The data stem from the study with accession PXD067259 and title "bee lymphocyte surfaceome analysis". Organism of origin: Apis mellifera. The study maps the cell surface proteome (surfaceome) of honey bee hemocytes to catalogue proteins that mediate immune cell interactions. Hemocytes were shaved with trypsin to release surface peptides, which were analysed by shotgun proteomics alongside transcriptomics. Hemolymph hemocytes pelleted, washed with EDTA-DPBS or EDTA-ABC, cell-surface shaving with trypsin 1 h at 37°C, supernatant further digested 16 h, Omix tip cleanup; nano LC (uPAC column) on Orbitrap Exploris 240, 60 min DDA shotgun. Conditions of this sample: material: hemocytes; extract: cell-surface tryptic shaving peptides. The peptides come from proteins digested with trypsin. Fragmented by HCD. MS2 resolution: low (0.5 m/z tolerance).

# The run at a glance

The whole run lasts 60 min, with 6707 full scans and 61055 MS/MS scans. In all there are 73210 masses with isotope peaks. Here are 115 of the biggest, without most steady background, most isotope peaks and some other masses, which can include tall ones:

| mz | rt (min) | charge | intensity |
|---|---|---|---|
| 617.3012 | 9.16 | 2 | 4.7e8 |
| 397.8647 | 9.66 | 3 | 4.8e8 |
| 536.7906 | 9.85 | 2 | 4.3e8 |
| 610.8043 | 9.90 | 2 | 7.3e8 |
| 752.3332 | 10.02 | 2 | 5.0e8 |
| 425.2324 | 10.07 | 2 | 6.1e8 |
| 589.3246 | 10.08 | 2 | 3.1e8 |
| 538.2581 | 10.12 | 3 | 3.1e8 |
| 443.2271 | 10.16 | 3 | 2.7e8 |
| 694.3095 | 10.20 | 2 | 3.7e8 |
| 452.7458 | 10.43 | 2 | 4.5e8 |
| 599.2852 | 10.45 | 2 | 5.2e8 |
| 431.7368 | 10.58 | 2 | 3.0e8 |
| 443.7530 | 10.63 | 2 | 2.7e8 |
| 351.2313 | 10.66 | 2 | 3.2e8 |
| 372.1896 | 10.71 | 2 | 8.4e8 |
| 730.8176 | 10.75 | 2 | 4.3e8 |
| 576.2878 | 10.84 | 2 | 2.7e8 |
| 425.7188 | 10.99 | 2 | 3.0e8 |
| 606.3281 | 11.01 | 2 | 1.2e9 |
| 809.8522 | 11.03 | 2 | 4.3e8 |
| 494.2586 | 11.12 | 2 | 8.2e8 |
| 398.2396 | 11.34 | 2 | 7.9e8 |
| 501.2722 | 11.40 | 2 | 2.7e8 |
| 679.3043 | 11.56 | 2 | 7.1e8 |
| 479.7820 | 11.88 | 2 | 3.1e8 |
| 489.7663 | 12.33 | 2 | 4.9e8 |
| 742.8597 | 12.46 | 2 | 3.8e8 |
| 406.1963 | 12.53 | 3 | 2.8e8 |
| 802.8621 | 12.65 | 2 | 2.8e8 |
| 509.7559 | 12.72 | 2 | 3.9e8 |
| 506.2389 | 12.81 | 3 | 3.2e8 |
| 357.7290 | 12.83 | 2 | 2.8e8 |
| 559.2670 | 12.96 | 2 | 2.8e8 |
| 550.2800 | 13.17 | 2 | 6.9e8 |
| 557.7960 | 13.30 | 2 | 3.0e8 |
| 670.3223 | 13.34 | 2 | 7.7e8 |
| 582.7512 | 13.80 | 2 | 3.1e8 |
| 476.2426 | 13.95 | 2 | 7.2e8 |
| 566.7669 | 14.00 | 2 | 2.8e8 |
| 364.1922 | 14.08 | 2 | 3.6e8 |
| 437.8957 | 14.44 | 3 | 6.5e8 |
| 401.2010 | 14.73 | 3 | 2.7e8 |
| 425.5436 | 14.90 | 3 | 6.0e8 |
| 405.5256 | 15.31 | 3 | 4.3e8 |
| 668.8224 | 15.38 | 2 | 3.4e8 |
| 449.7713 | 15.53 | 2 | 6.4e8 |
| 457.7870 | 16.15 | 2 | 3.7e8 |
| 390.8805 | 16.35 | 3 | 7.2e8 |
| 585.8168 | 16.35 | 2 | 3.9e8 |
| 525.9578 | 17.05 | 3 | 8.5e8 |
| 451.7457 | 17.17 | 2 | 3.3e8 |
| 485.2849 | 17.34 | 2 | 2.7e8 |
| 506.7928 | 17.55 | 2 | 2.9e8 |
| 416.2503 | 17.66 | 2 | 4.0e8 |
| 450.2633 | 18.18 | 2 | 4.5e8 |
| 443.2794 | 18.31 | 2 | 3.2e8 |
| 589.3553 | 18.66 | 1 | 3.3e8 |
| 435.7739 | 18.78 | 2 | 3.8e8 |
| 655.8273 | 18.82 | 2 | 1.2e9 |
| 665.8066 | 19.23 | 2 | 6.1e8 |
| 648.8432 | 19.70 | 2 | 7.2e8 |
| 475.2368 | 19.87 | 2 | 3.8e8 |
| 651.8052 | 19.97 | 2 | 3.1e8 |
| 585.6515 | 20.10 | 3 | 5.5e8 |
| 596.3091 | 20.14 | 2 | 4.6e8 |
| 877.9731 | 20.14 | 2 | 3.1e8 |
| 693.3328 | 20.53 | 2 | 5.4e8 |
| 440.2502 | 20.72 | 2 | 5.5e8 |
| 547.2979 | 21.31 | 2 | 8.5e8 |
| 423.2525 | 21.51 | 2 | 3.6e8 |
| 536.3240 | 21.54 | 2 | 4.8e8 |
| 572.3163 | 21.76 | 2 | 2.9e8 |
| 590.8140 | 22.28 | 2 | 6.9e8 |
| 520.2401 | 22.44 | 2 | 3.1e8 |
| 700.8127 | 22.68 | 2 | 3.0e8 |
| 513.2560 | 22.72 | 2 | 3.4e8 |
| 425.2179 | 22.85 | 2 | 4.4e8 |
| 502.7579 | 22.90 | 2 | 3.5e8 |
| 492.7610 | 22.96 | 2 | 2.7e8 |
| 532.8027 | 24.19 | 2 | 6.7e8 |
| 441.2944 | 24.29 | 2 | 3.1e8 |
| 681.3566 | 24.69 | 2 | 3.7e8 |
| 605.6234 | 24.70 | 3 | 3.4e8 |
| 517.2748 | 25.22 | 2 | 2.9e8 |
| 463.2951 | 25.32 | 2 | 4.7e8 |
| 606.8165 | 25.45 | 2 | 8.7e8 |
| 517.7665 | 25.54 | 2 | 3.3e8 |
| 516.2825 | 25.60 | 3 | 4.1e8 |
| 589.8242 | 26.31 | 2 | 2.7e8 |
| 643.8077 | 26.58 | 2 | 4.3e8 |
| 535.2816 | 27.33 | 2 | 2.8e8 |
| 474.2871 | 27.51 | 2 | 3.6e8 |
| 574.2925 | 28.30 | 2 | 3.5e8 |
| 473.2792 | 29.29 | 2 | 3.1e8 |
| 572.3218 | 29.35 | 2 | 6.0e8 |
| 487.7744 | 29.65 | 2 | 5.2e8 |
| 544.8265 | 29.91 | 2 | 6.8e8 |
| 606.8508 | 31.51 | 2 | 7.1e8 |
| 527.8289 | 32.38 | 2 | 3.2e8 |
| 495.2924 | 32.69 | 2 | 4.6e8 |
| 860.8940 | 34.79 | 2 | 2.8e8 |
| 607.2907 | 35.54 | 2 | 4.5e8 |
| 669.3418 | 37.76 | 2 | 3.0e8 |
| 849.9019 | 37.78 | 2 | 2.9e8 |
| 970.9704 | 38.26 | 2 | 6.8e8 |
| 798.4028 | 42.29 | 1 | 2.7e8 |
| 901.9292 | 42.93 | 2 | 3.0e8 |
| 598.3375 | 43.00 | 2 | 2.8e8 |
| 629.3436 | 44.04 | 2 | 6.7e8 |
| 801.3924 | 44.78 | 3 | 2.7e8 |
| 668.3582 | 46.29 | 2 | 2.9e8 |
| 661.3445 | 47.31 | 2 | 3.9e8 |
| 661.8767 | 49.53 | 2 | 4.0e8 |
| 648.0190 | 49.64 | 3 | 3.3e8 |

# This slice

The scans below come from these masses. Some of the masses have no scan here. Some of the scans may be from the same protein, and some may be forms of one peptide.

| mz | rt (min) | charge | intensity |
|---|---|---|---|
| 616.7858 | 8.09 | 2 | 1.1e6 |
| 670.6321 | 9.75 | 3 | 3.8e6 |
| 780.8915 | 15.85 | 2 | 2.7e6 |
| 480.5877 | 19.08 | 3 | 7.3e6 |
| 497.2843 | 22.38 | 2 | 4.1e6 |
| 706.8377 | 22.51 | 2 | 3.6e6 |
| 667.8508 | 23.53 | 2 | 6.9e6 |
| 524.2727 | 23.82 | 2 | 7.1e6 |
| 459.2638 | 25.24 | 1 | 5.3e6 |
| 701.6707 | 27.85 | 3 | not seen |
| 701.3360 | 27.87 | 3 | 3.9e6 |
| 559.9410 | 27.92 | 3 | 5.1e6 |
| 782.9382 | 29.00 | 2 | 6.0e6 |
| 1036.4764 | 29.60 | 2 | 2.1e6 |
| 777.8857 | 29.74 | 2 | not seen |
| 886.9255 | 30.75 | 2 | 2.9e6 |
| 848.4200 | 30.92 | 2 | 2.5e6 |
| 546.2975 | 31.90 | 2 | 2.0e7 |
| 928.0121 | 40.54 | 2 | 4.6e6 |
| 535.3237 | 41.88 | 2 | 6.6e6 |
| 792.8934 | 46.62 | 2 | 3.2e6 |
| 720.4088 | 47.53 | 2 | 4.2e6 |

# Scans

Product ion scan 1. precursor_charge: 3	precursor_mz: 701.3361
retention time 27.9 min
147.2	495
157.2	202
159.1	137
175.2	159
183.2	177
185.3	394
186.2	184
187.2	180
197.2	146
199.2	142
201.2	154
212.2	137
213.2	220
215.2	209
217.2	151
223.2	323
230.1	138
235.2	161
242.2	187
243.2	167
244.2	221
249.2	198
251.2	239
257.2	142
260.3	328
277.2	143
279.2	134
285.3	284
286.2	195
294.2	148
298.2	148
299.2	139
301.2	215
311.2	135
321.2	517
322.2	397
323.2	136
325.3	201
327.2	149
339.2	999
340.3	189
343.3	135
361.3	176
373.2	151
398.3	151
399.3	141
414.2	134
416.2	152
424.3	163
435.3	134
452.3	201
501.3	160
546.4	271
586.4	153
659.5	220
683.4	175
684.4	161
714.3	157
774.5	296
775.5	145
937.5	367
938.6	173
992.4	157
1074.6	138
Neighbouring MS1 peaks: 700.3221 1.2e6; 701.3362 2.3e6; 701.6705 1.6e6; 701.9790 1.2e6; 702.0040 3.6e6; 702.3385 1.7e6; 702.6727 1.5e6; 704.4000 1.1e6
Putative peptide: SNHIGNEEFHYDIGQTIK
ID confidence: 0.99
From: DNA topoisomerase I (412750, A0A7M7R949)
Peak annotations: 147.2 -> y1 | 260.3 -> y2 | 361.3 -> y3 | 546.4 -> y5 | 659.5 -> y6 | 774.5 -> y7 | 937.5 -> y8 | 1074.6 -> y9 | 339.2 -> b3 | 452.3 -> b4 | 242.2 -> y2-H2O | 343.3 -> y3-H2O | 321.2 -> b3-H2O | 435.3 -> b4-NH3 | 311.2 -> a3 | 424.3 -> a4 | 775.5 -> y7 13C | 938.6 -> y8 13C

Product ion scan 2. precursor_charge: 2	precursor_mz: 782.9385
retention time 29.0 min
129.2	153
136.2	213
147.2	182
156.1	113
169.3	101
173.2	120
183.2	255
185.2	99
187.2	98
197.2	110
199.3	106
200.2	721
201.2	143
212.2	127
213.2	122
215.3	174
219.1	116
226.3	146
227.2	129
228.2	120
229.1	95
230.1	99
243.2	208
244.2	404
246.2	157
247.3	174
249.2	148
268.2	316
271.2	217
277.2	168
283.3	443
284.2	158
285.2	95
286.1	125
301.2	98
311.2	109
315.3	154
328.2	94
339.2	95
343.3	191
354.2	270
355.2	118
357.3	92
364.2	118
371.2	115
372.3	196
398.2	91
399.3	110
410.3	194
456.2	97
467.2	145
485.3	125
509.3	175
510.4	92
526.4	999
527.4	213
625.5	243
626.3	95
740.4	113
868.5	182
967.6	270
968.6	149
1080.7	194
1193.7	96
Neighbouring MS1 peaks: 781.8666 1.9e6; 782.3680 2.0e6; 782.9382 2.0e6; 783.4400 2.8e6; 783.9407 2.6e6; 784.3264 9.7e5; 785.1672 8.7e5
Putative peptide: AQATLIVQDVPNAPK
ID confidence: 0.99
From: Neuroglian isoform X1 (411829, A0A7M7MKH7)
Peak annotations: 147.2 -> y1 | 244.2 -> y2 | 315.3 -> y3 | 526.4 -> y5 | 625.5 -> y6 | 740.4 -> y7 | 868.5 -> y8 | 967.6 -> y9 | 1080.7 -> y10 | 1193.7 -> y11 | 200.2 -> b2 | 271.2 -> b3 | 372.3 -> b4 | 485.3 -> b5 | 129.2 -> y1-H2O | 226.3 -> y2-H2O | 509.3 -> y5-NH3 | 183.2 -> b2-NH3 | 354.2 -> b4-H2O | 467.2 -> b5-H2O | 243.2 -> a3 | 527.4 -> y5 13C | 626.3 -> y6 13C | 968.6 -> y9 13C

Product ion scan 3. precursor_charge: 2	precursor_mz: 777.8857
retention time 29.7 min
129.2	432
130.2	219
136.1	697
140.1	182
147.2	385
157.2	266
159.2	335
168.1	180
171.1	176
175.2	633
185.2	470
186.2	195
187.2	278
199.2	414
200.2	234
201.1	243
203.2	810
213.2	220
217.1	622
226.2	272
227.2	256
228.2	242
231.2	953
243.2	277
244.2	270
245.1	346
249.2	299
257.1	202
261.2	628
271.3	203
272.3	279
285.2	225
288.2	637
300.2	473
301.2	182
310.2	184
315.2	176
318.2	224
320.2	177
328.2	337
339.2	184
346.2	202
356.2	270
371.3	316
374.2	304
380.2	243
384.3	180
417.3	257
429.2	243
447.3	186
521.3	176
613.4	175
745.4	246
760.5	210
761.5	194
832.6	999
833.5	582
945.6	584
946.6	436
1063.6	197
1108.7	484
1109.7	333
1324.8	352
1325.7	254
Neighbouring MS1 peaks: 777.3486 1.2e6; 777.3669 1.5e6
Putative peptide: TESEYLSNTIEIR
ID confidence: 0.99
From: Neuroglian isoform X1 (411829, A0A7M7MKH7)
Peak annotations: 175.2 -> y1 | 288.2 -> y2 | 417.3 -> y3 | 745.4 -> y6 | 832.6 -> y7 | 945.6 -> y8 | 1108.7 -> y9 | 1324.8 -> y11 | 231.2 -> b2 | 318.2 -> b3 | 447.3 -> b4 | 157.2 -> y1-H2O | 271.3 -> y2-NH3 | 613.4 -> y5-H2O | 213.2 -> b2-H2O | 300.2 -> b3-H2O | 429.2 -> b4-H2O | 203.2 -> a2 | 136.1 -> imm. Y | 833.5 -> y7 13C | 946.6 -> y8 13C | 1109.7 -> y9 13C | 1325.7 -> y11 13C

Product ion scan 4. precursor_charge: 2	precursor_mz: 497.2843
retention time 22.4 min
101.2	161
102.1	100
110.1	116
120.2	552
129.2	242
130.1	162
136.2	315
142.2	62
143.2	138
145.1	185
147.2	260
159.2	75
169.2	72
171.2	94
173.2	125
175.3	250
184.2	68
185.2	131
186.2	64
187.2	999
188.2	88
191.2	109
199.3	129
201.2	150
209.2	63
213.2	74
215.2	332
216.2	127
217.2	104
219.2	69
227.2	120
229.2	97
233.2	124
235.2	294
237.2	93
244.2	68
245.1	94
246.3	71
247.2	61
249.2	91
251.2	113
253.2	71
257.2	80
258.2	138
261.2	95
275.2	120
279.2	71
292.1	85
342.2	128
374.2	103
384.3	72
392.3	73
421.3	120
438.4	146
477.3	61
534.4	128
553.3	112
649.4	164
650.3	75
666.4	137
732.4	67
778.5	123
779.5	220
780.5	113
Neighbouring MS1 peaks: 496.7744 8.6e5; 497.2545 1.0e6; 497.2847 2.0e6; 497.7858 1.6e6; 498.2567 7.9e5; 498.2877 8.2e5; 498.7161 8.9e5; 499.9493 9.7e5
Putative peptide: TLILDYQK
ID confidence: 0.95
From: Leucine-rich repeat transmembrane neuronal protein 4-like (LOC113218784, A0A7M7L5J8)
Peak annotations: 147.2 -> y1 | 275.2 -> y2 | 438.4 -> y3 | 553.3 -> y4 | 666.4 -> y5 | 779.5 -> y6 | 215.2 -> b2 | 257.2 -> y2-H2O | 258.2 -> y2-NH3 | 649.4 -> y5-NH3 | 187.2 -> a2 | 136.2 -> imm. Y | 650.3 -> y5-NH3 13C | 780.5 -> y6 13C

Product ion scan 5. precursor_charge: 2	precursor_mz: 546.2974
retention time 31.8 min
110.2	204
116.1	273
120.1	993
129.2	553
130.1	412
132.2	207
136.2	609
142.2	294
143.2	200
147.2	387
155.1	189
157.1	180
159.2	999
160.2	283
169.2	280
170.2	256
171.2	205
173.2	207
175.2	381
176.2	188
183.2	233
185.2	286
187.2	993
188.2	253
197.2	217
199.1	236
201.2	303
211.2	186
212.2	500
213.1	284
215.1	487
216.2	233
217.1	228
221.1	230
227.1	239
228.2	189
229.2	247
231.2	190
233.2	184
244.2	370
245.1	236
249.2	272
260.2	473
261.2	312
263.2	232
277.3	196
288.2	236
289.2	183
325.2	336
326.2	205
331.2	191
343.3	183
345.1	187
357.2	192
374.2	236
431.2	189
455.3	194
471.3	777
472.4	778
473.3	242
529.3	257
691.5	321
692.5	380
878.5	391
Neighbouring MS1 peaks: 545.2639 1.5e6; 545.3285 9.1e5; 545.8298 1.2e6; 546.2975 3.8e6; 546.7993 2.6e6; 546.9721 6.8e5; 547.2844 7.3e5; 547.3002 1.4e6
Putative peptide: unknown

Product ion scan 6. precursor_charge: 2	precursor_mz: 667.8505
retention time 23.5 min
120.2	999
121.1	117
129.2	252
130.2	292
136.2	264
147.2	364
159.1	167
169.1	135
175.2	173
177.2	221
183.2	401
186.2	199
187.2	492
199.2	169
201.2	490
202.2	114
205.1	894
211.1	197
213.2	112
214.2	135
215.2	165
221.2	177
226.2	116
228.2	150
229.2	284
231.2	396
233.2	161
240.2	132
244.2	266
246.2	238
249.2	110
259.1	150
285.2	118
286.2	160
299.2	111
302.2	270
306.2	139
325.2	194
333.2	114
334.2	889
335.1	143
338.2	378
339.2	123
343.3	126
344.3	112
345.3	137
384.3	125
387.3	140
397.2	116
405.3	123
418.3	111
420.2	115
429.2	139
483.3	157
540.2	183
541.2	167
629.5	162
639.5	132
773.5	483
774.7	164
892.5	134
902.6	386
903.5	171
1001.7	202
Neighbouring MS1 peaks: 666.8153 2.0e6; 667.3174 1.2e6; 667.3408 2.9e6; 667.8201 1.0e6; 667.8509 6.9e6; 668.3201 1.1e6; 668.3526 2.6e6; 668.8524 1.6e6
Putative peptide: FGEVEGSGNLVVK
ID confidence: 0.99
From: Neuroglian isoform X1 (411829, A0A7M7MKH7)
Peak annotations: 147.2 -> y1 | 246.2 -> y2 | 345.3 -> y3 | 629.5 -> y6 | 773.5 -> y8 | 387.3 -> y8++ | 902.6 -> y9 | 1001.7 -> y10 | 205.1 -> b2 | 334.2 -> b3 | 129.2 -> y1-H2O | 130.2 -> y1-NH3 | 228.2 -> y2-H2O | 229.2 -> y2-NH3 | 187.2 -> b2-H2O | 177.2 -> a2 | 306.2 -> a3 | 405.3 -> a4 | 774.7 -> y8 13C | 903.5 -> y9 13C

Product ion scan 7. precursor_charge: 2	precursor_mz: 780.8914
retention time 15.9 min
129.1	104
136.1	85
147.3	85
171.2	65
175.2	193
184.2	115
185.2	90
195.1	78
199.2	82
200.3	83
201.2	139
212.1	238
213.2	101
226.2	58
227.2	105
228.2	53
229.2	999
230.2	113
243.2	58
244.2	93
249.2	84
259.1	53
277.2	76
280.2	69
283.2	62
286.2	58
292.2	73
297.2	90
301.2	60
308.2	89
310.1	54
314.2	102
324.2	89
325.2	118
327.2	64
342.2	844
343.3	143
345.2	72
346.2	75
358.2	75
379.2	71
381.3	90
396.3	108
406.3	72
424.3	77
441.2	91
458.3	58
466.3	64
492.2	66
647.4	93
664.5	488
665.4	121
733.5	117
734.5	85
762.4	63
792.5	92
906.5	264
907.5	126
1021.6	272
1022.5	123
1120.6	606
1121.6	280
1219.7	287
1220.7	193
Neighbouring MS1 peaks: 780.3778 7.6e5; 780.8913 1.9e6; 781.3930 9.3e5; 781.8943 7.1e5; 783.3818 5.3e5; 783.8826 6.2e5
Putative peptide: NNLVVDNQPTYQR
ID confidence: 0.99
From: Neuroglian isoform X1 (411829, A0A7M7MKH7)
Peak annotations: 175.2 -> y1 | 466.3 -> y3 | 664.5 -> y5 | 792.5 -> y6 | 906.5 -> y7 | 1021.6 -> y8 | 1120.6 -> y9 | 1219.7 -> y10 | 229.2 -> b2 | 342.2 -> b3 | 286.2 -> y2-NH3 | 647.4 -> y5-NH3 | 212.1 -> b2-NH3 | 324.2 -> b3-H2O | 325.2 -> b3-NH3 | 424.3 -> b4-NH3 | 201.2 -> a2 | 314.2 -> a3 | 136.1 -> imm. Y | 665.4 -> y5 13C | 907.5 -> y7 13C | 1022.5 -> y8 13C | 1121.6 -> y9 13C | 1220.7 -> y10 13C

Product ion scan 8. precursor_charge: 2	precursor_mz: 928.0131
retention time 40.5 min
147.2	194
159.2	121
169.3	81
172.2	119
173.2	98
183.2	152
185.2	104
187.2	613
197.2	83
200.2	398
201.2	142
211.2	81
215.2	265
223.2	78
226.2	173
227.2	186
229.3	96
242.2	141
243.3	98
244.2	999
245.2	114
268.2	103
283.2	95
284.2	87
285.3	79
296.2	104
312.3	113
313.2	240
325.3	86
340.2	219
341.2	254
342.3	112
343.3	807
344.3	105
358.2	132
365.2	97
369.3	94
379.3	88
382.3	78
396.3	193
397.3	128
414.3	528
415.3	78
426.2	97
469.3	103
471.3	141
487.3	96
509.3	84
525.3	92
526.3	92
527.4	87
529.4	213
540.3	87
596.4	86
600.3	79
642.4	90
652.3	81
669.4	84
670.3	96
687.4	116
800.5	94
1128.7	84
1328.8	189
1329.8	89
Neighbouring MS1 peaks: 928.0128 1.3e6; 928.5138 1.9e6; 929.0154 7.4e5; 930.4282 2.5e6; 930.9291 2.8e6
Putative peptide: TIQAISLENNEISVVPK
ID confidence: 0.99
From: Leucine-rich repeat transmembrane neuronal protein 4-like (LOC113218784, A0A7M7L5J8)
Peak annotations: 147.2 -> y1 | 244.2 -> y2 | 529.4 -> y5 | 642.4 -> y6 | 1128.7 -> y10 | 1328.8 -> y12 | 215.2 -> b2 | 414.3 -> b4 | 527.4 -> b5 | 226.2 -> y2-H2O | 227.2 -> y2-NH3 | 197.2 -> b2-H2O | 396.3 -> b4-H2O | 509.3 -> b5-H2O | 596.4 -> b6-H2O | 187.2 -> a2 | 325.3 -> b3-H2O or y3-H2O | 343.3 -> y3 or b3 | 415.3 -> b4 13C | 1329.8 -> y12 13C

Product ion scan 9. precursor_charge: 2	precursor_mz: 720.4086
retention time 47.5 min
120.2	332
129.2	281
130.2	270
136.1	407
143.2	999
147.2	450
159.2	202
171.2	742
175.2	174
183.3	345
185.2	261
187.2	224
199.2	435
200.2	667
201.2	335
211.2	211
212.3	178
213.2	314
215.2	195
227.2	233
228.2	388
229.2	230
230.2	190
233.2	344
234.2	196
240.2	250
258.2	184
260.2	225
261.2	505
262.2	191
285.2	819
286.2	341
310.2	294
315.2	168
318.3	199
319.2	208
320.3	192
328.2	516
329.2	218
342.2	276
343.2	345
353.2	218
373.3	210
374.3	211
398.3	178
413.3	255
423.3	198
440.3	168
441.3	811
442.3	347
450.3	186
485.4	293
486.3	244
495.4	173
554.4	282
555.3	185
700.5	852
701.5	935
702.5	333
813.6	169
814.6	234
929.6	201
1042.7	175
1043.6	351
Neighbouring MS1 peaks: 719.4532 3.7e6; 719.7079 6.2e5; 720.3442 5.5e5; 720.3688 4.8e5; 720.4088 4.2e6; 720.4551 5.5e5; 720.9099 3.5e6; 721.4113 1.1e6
Putative peptide: GLNLNDIPTELIK
ID confidence: 0.99
From: Leucine-rich repeat transmembrane neuronal protein 4-like (LOC113218784, A0A7M7L5J8)
Peak annotations: 147.2 -> y1 | 260.2 -> y2 | 373.3 -> y3 | 700.5 -> y6 | 813.6 -> y7 | 1042.7 -> y9 | 171.2 -> b2 | 285.2 -> b3 | 398.3 -> b4 | 129.2 -> y1-H2O | 485.4 -> y4-NH3 | 495.4 -> b5-NH3 | 143.2 -> a2

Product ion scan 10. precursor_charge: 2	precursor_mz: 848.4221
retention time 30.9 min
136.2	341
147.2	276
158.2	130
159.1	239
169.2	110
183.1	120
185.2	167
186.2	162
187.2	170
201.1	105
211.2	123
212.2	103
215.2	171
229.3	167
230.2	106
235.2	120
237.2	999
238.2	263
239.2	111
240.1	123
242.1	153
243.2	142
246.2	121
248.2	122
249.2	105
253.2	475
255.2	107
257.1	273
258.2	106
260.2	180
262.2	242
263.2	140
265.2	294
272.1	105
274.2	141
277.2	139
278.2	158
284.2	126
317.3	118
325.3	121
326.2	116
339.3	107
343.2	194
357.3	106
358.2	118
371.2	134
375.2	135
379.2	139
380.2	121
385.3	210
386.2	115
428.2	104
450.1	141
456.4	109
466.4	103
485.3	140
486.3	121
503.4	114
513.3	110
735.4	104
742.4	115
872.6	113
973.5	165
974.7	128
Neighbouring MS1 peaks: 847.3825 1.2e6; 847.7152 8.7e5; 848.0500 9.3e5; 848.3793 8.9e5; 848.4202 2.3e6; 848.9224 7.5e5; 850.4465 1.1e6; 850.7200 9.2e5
Putative peptide: TYNASWTLQQQLDK
ID confidence: 0.99
From: DNA topoisomerase I (412750, A0A7M7R949)
Peak annotations: 147.2 -> y1 | 262.2 -> y2 | 375.2 -> y3 | 503.4 -> y4 | 872.6 -> y7 | 973.5 -> y8 | 265.2 -> b2 | 379.2 -> b3 | 450.1 -> b4 | 357.3 -> y3-H2O | 358.2 -> y3-NH3 | 485.3 -> y4-H2O | 742.4 -> y6-NH3 | 237.2 -> a2 | 136.2 -> imm. Y | 159.1 -> imm. W | 974.7 -> y8 13C

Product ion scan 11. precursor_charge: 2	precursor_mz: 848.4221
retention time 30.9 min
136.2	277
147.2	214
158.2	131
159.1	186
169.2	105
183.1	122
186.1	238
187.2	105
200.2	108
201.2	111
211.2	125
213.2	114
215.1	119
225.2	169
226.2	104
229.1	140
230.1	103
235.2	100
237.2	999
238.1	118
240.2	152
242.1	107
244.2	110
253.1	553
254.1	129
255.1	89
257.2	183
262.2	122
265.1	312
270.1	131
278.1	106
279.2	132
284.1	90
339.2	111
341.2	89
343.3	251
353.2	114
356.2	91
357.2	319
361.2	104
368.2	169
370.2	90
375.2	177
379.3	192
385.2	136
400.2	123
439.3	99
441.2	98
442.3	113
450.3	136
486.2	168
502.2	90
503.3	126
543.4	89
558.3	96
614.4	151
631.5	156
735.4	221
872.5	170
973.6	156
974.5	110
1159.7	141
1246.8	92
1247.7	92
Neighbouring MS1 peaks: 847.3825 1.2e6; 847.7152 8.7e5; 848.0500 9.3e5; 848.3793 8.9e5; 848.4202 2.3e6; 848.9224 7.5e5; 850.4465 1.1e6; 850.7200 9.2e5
Same precursor as scan 10 and at about the same time. Shared peaks include scan 10's b3, b4, y1, y2, y3, y4, y7 and y8.
Putative peptide: TYNASWTLQQQLDK
ID confidence: 0.99
From: DNA topoisomerase I (412750, A0A7M7R949)
Peak annotations: 147.2 -> y1 | 262.2 -> y2 | 375.2 -> y3 | 503.3 -> y4 | 631.5 -> y5 | 872.5 -> y7 | 973.6 -> y8 | 1159.7 -> y9 | 1246.8 -> y10 | 265.1 -> b2 | 379.3 -> b3 | 450.3 -> b4 | 244.2 -> y2-H2O | 357.2 -> y3-H2O | 614.4 -> y5-NH3 | 361.2 -> b3-H2O | 237.2 -> a2 | 136.2 -> imm. Y | 159.1 -> imm. W | 974.5 -> y8 13C

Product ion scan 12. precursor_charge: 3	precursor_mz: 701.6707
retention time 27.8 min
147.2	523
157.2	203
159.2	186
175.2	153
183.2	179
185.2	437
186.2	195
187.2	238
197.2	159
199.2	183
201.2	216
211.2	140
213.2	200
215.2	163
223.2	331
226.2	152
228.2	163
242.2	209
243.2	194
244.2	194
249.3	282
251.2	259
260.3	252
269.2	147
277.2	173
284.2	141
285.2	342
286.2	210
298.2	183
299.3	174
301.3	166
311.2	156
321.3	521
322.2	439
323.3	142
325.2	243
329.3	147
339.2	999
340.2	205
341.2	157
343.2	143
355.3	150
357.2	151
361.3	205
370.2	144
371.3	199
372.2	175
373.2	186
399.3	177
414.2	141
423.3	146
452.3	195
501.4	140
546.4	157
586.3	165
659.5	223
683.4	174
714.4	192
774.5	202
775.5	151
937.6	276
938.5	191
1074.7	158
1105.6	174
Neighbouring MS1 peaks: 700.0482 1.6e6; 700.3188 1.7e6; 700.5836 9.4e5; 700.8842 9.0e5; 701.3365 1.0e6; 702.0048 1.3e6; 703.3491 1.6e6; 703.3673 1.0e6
Putative peptide: SNHIGNEEFHYDIGQTIK isolated at M+1
ID confidence: 0.99
From: DNA topoisomerase I (412750, A0A7M7R949)
Peak annotations: 147.2 -> y1 | 260.3 -> y2 | 361.3 -> y3 | 546.4 -> y5 | 659.5 -> y6 | 774.5 -> y7 | 937.6 -> y8 | 1074.7 -> y9 | 339.2 -> b3 | 452.3 -> b4 | 242.2 -> y2-H2O | 185.2 -> b2-NH3 | 321.3 -> b3-H2O | 311.2 -> a3 | 938.5 -> y8 13C

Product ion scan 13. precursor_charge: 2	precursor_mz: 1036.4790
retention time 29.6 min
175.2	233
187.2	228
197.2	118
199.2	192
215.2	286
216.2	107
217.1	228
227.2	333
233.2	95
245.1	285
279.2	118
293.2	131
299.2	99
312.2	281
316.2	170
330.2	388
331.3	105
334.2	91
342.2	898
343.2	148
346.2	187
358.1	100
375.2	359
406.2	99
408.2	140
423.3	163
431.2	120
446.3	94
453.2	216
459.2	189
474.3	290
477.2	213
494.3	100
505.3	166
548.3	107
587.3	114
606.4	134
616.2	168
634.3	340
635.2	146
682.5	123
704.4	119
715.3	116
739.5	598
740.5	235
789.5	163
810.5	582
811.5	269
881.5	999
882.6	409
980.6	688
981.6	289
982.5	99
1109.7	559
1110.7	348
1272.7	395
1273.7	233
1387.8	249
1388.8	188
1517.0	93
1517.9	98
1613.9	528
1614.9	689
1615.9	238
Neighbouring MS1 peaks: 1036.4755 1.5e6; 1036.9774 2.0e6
Putative peptide: ITDEPEDYEVAAGSTATFR
ID confidence: 0.99
From: Neuroglian isoform X1 (411829, A0A7M7MKH7)
Peak annotations: 175.2 -> y1 | 423.3 -> y3 | 494.3 -> y4 | 682.5 -> y6 | 739.5 -> y7 | 810.5 -> y8 | 881.5 -> y9 | 980.6 -> y10 | 1109.7 -> y11 | 1272.7 -> y12 | 1387.8 -> y13 | 1613.9 -> y15 | 215.2 -> b2 | 330.2 -> b3 | 459.2 -> b4 | 406.2 -> y3-NH3 | 477.2 -> y4-NH3 | 197.2 -> b2-H2O | 312.2 -> b3-H2O | 187.2 -> a2 | 740.5 -> y7 13C | 811.5 -> y8 13C | 882.6 -> y9 13C | 981.6 -> y10 13C | 1110.7 -> y11 13C | 1273.7 -> y12 13C | 1388.8 -> y13 13C

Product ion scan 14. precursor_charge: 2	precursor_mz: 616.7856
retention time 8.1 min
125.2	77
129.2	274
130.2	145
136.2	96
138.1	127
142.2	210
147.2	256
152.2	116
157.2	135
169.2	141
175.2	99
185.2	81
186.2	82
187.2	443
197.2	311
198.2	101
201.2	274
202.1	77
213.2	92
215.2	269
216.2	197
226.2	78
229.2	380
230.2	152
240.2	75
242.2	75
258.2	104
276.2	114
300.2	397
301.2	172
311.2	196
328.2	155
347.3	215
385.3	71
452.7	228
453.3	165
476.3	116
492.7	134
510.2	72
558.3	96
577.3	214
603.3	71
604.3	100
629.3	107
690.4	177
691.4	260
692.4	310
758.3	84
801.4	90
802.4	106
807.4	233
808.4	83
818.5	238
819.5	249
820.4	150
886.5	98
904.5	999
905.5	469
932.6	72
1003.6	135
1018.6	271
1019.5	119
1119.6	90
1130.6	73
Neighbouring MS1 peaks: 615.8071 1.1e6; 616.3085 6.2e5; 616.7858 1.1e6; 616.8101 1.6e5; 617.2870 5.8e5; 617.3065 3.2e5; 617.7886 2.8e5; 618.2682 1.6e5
Putative peptide: LTNPDDTEAEK
ID confidence: 0.99
From: DNA topoisomerase I (412750, A0A7M7R949)
Peak annotations: 147.2 -> y1 | 276.2 -> y2 | 347.3 -> y3 | 476.3 -> y4 | 577.3 -> y5 | 692.4 -> y6 | 807.4 -> y7 | 904.5 -> y8 | 452.7 -> y8++ | 1018.6 -> y9 | 1119.6 -> y10 | 215.2 -> b2 | 886.5 -> b8 | 129.2 -> y1-H2O | 258.2 -> y2-H2O | 197.2 -> b2-H2O | 311.2 -> b3-H2O | 187.2 -> a2 | 808.4 -> y7 13C | 905.5 -> y8 13C | 1019.5 -> y9 13C

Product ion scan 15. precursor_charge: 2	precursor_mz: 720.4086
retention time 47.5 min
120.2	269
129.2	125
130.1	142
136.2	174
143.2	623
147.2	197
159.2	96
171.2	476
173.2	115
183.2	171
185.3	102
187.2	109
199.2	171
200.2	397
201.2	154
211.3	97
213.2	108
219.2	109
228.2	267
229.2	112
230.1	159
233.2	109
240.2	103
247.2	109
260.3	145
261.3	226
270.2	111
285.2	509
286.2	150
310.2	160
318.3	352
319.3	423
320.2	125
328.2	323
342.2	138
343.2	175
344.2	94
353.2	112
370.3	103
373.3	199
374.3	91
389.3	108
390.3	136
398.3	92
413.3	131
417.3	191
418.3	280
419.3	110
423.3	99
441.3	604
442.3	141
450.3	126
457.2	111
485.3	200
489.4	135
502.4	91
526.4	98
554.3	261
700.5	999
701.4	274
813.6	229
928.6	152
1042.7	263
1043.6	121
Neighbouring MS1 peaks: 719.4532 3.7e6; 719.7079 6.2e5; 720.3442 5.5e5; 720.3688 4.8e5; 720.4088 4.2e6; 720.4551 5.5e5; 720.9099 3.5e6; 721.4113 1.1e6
The same precursor as scan 9 and at about the same time. Shared peaks include that scan's b3, b4, y1, y2, y3, y6, y7 and y9.
Putative peptide: GLNLNDIPTELIK
ID confidence: 0.99
From: Leucine-rich repeat transmembrane neuronal protein 4-like (LOC113218784, A0A7M7L5J8)
Peak annotations: 147.2 -> y1 | 260.3 -> y2 | 373.3 -> y3 | 502.4 -> y4 | 700.5 -> y6 | 813.6 -> y7 | 928.6 -> y8 | 1042.7 -> y9 | 171.2 -> b2 | 285.2 -> b3 | 398.3 -> b4 | 129.2 -> y1-H2O | 130.1 -> y1-NH3 | 485.3 -> y4-NH3 | 143.2 -> a2 | 370.3 -> a4 | 701.4 -> y6 13C | 1043.6 -> y9 13C

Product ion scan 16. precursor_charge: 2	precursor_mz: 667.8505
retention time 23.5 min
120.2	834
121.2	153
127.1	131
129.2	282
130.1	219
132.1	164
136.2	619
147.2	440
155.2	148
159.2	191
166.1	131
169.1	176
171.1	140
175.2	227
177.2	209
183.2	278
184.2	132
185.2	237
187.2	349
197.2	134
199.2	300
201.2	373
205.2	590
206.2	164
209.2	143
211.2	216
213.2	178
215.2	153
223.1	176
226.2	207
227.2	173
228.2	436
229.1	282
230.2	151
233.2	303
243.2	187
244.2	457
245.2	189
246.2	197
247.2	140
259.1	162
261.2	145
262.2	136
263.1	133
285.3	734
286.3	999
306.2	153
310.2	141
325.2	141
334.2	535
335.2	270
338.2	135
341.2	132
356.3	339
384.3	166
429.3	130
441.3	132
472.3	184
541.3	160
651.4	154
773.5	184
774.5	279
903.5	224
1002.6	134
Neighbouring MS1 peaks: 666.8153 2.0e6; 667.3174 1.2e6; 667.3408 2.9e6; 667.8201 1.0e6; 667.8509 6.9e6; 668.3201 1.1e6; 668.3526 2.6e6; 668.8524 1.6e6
Same precursor as scan 6 and at about the same time. Recurring here: that scan's b2, b3, y1, y2 and y8.
Putative peptide: FGEVEGSGNLVVK
ID confidence: 0.90
From: Neuroglian isoform X1 (411829, A0A7M7MKH7)
Peak annotations: 147.2 -> y1 | 246.2 -> y2 | 773.5 -> y8 | 205.2 -> b2 | 334.2 -> b3 | 129.2 -> y1-H2O | 228.2 -> y2-H2O | 187.2 -> b2-H2O | 177.2 -> a2 | 306.2 -> a3

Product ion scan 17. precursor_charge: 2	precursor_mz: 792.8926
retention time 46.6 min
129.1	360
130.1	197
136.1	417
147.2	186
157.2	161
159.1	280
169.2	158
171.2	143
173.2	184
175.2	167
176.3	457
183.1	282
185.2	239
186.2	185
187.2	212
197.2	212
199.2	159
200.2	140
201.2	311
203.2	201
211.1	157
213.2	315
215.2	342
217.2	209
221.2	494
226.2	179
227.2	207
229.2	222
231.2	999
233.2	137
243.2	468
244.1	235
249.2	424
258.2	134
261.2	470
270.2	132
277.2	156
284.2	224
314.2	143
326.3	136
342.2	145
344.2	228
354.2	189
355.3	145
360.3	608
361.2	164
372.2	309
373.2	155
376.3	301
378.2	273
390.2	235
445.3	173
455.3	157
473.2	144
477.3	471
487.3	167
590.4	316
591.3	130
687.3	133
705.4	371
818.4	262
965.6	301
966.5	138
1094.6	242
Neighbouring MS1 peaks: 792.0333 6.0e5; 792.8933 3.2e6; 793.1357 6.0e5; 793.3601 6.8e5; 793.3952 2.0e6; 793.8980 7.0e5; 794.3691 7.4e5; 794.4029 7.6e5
Putative peptide: FTELEFLDLSENK
ID confidence: 0.99
From: Leucine-rich repeat transmembrane neuronal protein 4-like (LOC113218784, A0A7M7L5J8)
Peak annotations: 147.2 -> y1 | 261.2 -> y2 | 390.2 -> y3 | 477.3 -> y4 | 590.4 -> y5 | 705.4 -> y6 | 818.4 -> y7 | 965.6 -> y8 | 1094.6 -> y9 | 249.2 -> b2 | 378.2 -> b3 | 129.1 -> y1-H2O | 243.2 -> y2-H2O | 372.2 -> y3-H2O | 687.3 -> y6-H2O | 231.2 -> b2-H2O | 360.3 -> b3-H2O | 473.2 -> b4-H2O | 221.2 -> a2 | 361.2 -> b3-H2O 13C | 591.3 -> y5 13C | 966.5 -> y8 13C

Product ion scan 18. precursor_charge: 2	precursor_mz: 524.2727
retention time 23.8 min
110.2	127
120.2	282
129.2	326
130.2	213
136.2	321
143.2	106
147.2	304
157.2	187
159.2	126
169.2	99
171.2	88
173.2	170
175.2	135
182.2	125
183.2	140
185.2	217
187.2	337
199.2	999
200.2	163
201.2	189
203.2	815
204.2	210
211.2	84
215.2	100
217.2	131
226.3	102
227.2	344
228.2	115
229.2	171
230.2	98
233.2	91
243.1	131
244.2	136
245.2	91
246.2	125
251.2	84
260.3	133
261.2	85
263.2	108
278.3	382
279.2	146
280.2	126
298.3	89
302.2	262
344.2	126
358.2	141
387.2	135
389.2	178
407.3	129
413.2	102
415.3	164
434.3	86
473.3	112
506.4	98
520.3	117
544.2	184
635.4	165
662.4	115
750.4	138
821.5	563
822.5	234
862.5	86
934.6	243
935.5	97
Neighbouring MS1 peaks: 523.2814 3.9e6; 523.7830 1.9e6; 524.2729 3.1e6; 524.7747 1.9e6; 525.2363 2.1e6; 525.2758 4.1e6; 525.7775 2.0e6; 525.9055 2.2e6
Putative peptide: ILADDLEMK
ID confidence: 0.99
From: Leucine-rich repeat transmembrane neuronal protein 4-like (LOC113218784, A0A7M7L5J8)
Peak annotations: 147.2 -> y1 | 278.3 -> y2 | 407.3 -> y3 | 520.3 -> y4 | 635.4 -> y5 | 750.4 -> y6 | 821.5 -> y7 | 934.6 -> y8 | 227.2 -> b2 | 298.3 -> b3 | 129.2 -> y1-H2O | 199.2 -> a2 | 822.5 -> y7 13C | 935.5 -> y8 13C

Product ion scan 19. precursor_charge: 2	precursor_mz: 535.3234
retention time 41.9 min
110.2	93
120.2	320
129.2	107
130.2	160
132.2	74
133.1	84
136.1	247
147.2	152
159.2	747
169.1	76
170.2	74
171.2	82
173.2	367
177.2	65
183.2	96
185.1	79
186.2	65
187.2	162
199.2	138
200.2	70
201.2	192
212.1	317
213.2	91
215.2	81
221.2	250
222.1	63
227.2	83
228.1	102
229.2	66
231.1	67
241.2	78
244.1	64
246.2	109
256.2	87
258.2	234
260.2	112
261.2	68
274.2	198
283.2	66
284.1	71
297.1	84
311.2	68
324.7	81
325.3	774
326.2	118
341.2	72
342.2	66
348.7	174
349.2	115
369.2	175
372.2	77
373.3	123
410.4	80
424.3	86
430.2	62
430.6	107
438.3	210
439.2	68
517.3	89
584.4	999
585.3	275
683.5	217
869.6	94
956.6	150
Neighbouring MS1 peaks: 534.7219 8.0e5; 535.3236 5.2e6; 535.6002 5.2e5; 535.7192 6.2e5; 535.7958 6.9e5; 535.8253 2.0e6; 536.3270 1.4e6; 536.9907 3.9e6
Putative peptide: ISWVPNIIK
ID confidence: 0.99
From: Leucine-rich repeat transmembrane neuronal protein 4-like (LOC113218784, A0A7M7L5J8)
Peak annotations: 147.2 -> y1 | 260.2 -> y2 | 373.3 -> y3 | 244.1 -> y4++ | 584.4 -> y5 | 683.5 -> y6 | 869.6 -> y7 | 956.6 -> y8 | 201.2 -> b2 | 129.2 -> y1-H2O | 130.2 -> y1-NH3 | 183.2 -> b2-H2O | 369.2 -> b3-H2O | 173.2 -> a2 | 159.2 -> imm. W | 585.3 -> y5 13C

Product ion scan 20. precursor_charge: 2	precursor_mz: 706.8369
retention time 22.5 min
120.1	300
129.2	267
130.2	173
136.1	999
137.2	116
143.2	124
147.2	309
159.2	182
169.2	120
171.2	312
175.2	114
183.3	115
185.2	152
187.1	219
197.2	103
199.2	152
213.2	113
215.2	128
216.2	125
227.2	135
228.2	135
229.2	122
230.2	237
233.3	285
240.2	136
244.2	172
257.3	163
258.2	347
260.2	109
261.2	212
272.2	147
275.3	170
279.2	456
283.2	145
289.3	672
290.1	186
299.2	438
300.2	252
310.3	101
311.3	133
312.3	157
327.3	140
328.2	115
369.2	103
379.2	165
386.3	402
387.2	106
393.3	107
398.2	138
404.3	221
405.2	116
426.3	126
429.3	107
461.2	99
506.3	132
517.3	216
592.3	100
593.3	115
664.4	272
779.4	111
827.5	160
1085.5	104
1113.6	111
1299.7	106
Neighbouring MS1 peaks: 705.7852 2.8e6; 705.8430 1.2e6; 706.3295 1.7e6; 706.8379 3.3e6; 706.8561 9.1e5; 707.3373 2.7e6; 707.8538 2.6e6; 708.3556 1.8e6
Putative peptide: IGEGNDYFIEQK
ID confidence: 0.99
From: Neuroglian isoform X1 (411829, A0A7M7MKH7)
Peak annotations: 147.2 -> y1 | 275.3 -> y2 | 404.3 -> y3 | 517.3 -> y4 | 664.4 -> y5 | 827.5 -> y6 | 1113.6 -> y9 | 1299.7 -> y11 | 171.2 -> b2 | 300.2 -> b3 | 257.3 -> y2-H2O | 258.2 -> y2-NH3 | 386.3 -> y3-H2O | 143.2 -> a2 | 272.2 -> a3 | 120.1 -> imm. F | 136.1 -> imm. Y

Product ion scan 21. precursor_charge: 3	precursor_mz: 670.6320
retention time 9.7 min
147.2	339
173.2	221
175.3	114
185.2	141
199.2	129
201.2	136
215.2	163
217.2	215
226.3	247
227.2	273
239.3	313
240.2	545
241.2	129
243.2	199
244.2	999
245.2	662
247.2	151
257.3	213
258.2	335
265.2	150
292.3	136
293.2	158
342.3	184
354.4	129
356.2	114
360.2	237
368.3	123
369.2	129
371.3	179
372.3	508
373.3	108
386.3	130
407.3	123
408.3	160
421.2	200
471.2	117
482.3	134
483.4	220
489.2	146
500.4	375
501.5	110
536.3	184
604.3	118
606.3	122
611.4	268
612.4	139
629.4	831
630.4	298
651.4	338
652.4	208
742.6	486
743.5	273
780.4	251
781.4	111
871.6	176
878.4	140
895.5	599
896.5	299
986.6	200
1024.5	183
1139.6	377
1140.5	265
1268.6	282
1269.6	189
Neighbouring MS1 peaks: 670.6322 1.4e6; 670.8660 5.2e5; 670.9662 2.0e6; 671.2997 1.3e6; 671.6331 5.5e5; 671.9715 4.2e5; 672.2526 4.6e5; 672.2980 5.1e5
Putative peptide: KYEDDEDEDEIEQKPK
ID confidence: 0.99
From: DNA topoisomerase I (412750, A0A7M7R949)
Peak annotations: 147.2 -> y1 | 244.2 -> y2 | 372.3 -> y3 | 500.4 -> y4 | 629.4 -> y5 | 742.6 -> y6 | 871.6 -> y7 | 986.6 -> y8 | 292.3 -> b2 | 421.2 -> b3 | 536.3 -> b4 | 651.4 -> b5 | 780.4 -> b6 | 895.5 -> b7 | 1024.5 -> b8 | 1139.6 -> b9 | 1268.6 -> b10 | 226.3 -> y2-H2O | 227.2 -> y2-NH3 | 354.4 -> y3-H2O | 483.4 -> y4-NH3 | 611.4 -> y5-H2O | 878.4 -> b7-NH3 | 373.3 -> y3 13C | 501.5 -> y4 13C | 630.4 -> y5 13C | 743.5 -> y6 13C | 781.4 -> b6 13C | 896.5 -> b7 13C | 1140.5 -> b9 13C | 1269.6 -> b10 13C

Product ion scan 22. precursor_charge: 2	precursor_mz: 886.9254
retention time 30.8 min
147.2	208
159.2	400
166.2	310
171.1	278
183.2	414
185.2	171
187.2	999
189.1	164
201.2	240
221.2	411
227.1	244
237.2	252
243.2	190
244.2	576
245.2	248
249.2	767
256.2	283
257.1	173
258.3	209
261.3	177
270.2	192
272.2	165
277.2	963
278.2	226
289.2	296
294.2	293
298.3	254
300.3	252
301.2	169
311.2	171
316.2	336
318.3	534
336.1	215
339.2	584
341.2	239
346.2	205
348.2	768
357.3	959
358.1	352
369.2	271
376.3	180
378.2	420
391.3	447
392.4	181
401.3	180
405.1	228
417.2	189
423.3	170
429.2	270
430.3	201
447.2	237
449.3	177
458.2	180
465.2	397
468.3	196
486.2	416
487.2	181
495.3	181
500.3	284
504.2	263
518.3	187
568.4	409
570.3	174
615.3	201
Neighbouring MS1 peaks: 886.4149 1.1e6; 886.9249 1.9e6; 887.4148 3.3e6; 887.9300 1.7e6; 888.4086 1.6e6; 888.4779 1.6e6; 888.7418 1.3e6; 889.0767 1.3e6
Putative peptide: DQNPISLDANEGQPFK
ID confidence: 0.90
From: Neuroglian isoform X1 (411829, A0A7M7MKH7)
Peak annotations: 147.2 -> y1 | 294.2 -> y2 | 391.3 -> y3 | 244.2 -> b2 | 568.4 -> b5 | 227.1 -> b2-NH3 | 341.2 -> b3-NH3

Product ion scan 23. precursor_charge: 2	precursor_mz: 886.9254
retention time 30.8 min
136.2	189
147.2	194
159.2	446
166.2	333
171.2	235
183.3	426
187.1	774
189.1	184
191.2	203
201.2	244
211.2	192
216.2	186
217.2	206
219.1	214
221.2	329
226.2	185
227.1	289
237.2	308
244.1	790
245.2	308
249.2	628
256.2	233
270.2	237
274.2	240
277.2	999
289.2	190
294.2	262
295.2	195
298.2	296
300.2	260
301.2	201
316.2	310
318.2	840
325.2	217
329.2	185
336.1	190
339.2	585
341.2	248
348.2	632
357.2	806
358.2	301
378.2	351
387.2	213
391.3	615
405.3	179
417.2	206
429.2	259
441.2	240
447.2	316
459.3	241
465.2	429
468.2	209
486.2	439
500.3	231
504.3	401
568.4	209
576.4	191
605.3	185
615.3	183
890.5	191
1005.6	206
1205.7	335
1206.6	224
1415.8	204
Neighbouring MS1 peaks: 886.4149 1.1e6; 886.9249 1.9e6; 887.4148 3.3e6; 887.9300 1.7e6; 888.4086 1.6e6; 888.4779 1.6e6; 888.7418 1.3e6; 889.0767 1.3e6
The same precursor as scan 22 and at about the same time. The peaks in common include scan 22's b2, b5, y1, y2 and y3.
Putative peptide: DQNPISLDANEGQPFK
ID confidence: 0.99
From: Neuroglian isoform X1 (411829, A0A7M7MKH7)
Peak annotations: 147.2 -> y1 | 294.2 -> y2 | 391.3 -> y3 | 576.4 -> y5 | 890.5 -> y8 | 1005.6 -> y9 | 1205.7 -> y11 | 1415.8 -> y13 | 244.1 -> b2 | 568.4 -> b5 | 226.2 -> b2-H2O | 227.1 -> b2-NH3 | 341.2 -> b3-NH3 | 216.2 -> a2 | 1206.6 -> y11 13C

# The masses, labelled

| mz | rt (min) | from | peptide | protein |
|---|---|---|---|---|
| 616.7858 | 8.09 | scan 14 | LTNPDDTEAEK | DNA topoisomerase I (A0A7M7R949) |
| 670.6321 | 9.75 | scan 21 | KYEDDEDEDEIEQKPK | DNA topoisomerase I (A0A7M7R949) |
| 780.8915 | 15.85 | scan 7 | NNLVVDNQPTYQR | Neuroglian isoform X1 (A0A7M7MKH7) |
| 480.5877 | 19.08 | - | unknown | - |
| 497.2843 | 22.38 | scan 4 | TLILDYQK | Leucine-rich repeat transmembrane neuronal protein 4-like (A0A7M7L5J8) |
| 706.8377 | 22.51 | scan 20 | IGEGNDYFIEQK | Neuroglian isoform X1 (A0A7M7MKH7) |
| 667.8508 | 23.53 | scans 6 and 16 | FGEVEGSGNLVVK | Neuroglian isoform X1 (A0A7M7MKH7) |
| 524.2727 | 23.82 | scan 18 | ILADDLEMK | Leucine-rich repeat transmembrane neuronal protein 4-like (A0A7M7L5J8) |
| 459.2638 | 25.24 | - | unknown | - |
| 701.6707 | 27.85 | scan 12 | SNHIGNEEFHYDIGQTIK isolated at M+1 | DNA topoisomerase I (A0A7M7R949) |
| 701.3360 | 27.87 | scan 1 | SNHIGNEEFHYDIGQTIK | DNA topoisomerase I (A0A7M7R949) |
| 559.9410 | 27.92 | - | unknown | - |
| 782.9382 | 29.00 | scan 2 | AQATLIVQDVPNAPK | Neuroglian isoform X1 (A0A7M7MKH7) |
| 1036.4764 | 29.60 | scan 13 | ITDEPEDYEVAAGSTATFR | Neuroglian isoform X1 (A0A7M7MKH7) |
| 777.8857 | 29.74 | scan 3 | TESEYLSNTIEIR | Neuroglian isoform X1 (A0A7M7MKH7) |
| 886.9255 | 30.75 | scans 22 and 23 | DQNPISLDANEGQPFK | Neuroglian isoform X1 (A0A7M7MKH7) |
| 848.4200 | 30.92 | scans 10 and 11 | TYNASWTLQQQLDK | DNA topoisomerase I (A0A7M7R949) |
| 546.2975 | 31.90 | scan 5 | unknown | - |
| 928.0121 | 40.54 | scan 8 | TIQAISLENNEISVVPK | Leucine-rich repeat transmembrane neuronal protein 4-like (A0A7M7L5J8) |
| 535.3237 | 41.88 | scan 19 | ISWVPNIIK | Leucine-rich repeat transmembrane neuronal protein 4-like (A0A7M7L5J8) |
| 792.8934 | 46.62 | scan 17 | FTELEFLDLSENK | Leucine-rich repeat transmembrane neuronal protein 4-like (A0A7M7L5J8) |
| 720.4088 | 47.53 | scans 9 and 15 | GLNLNDIPTELIK | Leucine-rich repeat transmembrane neuronal protein 4-like (A0A7M7L5J8) |

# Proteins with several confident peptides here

- Scans 1, 10, 11, 12, 14 and 21: 4 peptides of DNA topoisomerase I (412750, A0A7M7R949). These scans cover residues 291-308, 425-440 and 853-877 of its 1026 residues.
- Scans 2, 3, 6, 7, 13, 16, 20, 22 and 23: 7 peptides of Neuroglian isoform X1 (411829, A0A7M7MKH7). These scans cover residues 132-147, 500-512, 517-535, 599-613, 767-779, 996-1007 and 1064-1076 of its 1251 residues.
- Scans 4, 8, 9, 15, 17, 18 and 19: 6 peptides of Leucine-rich repeat transmembrane neuronal protein 4-like (LOC113218784, A0A7M7L5J8). These scans cover residues 24-32, 58-70, 73-89, 108-116, 122-129 and 348-360 of its 431 residues.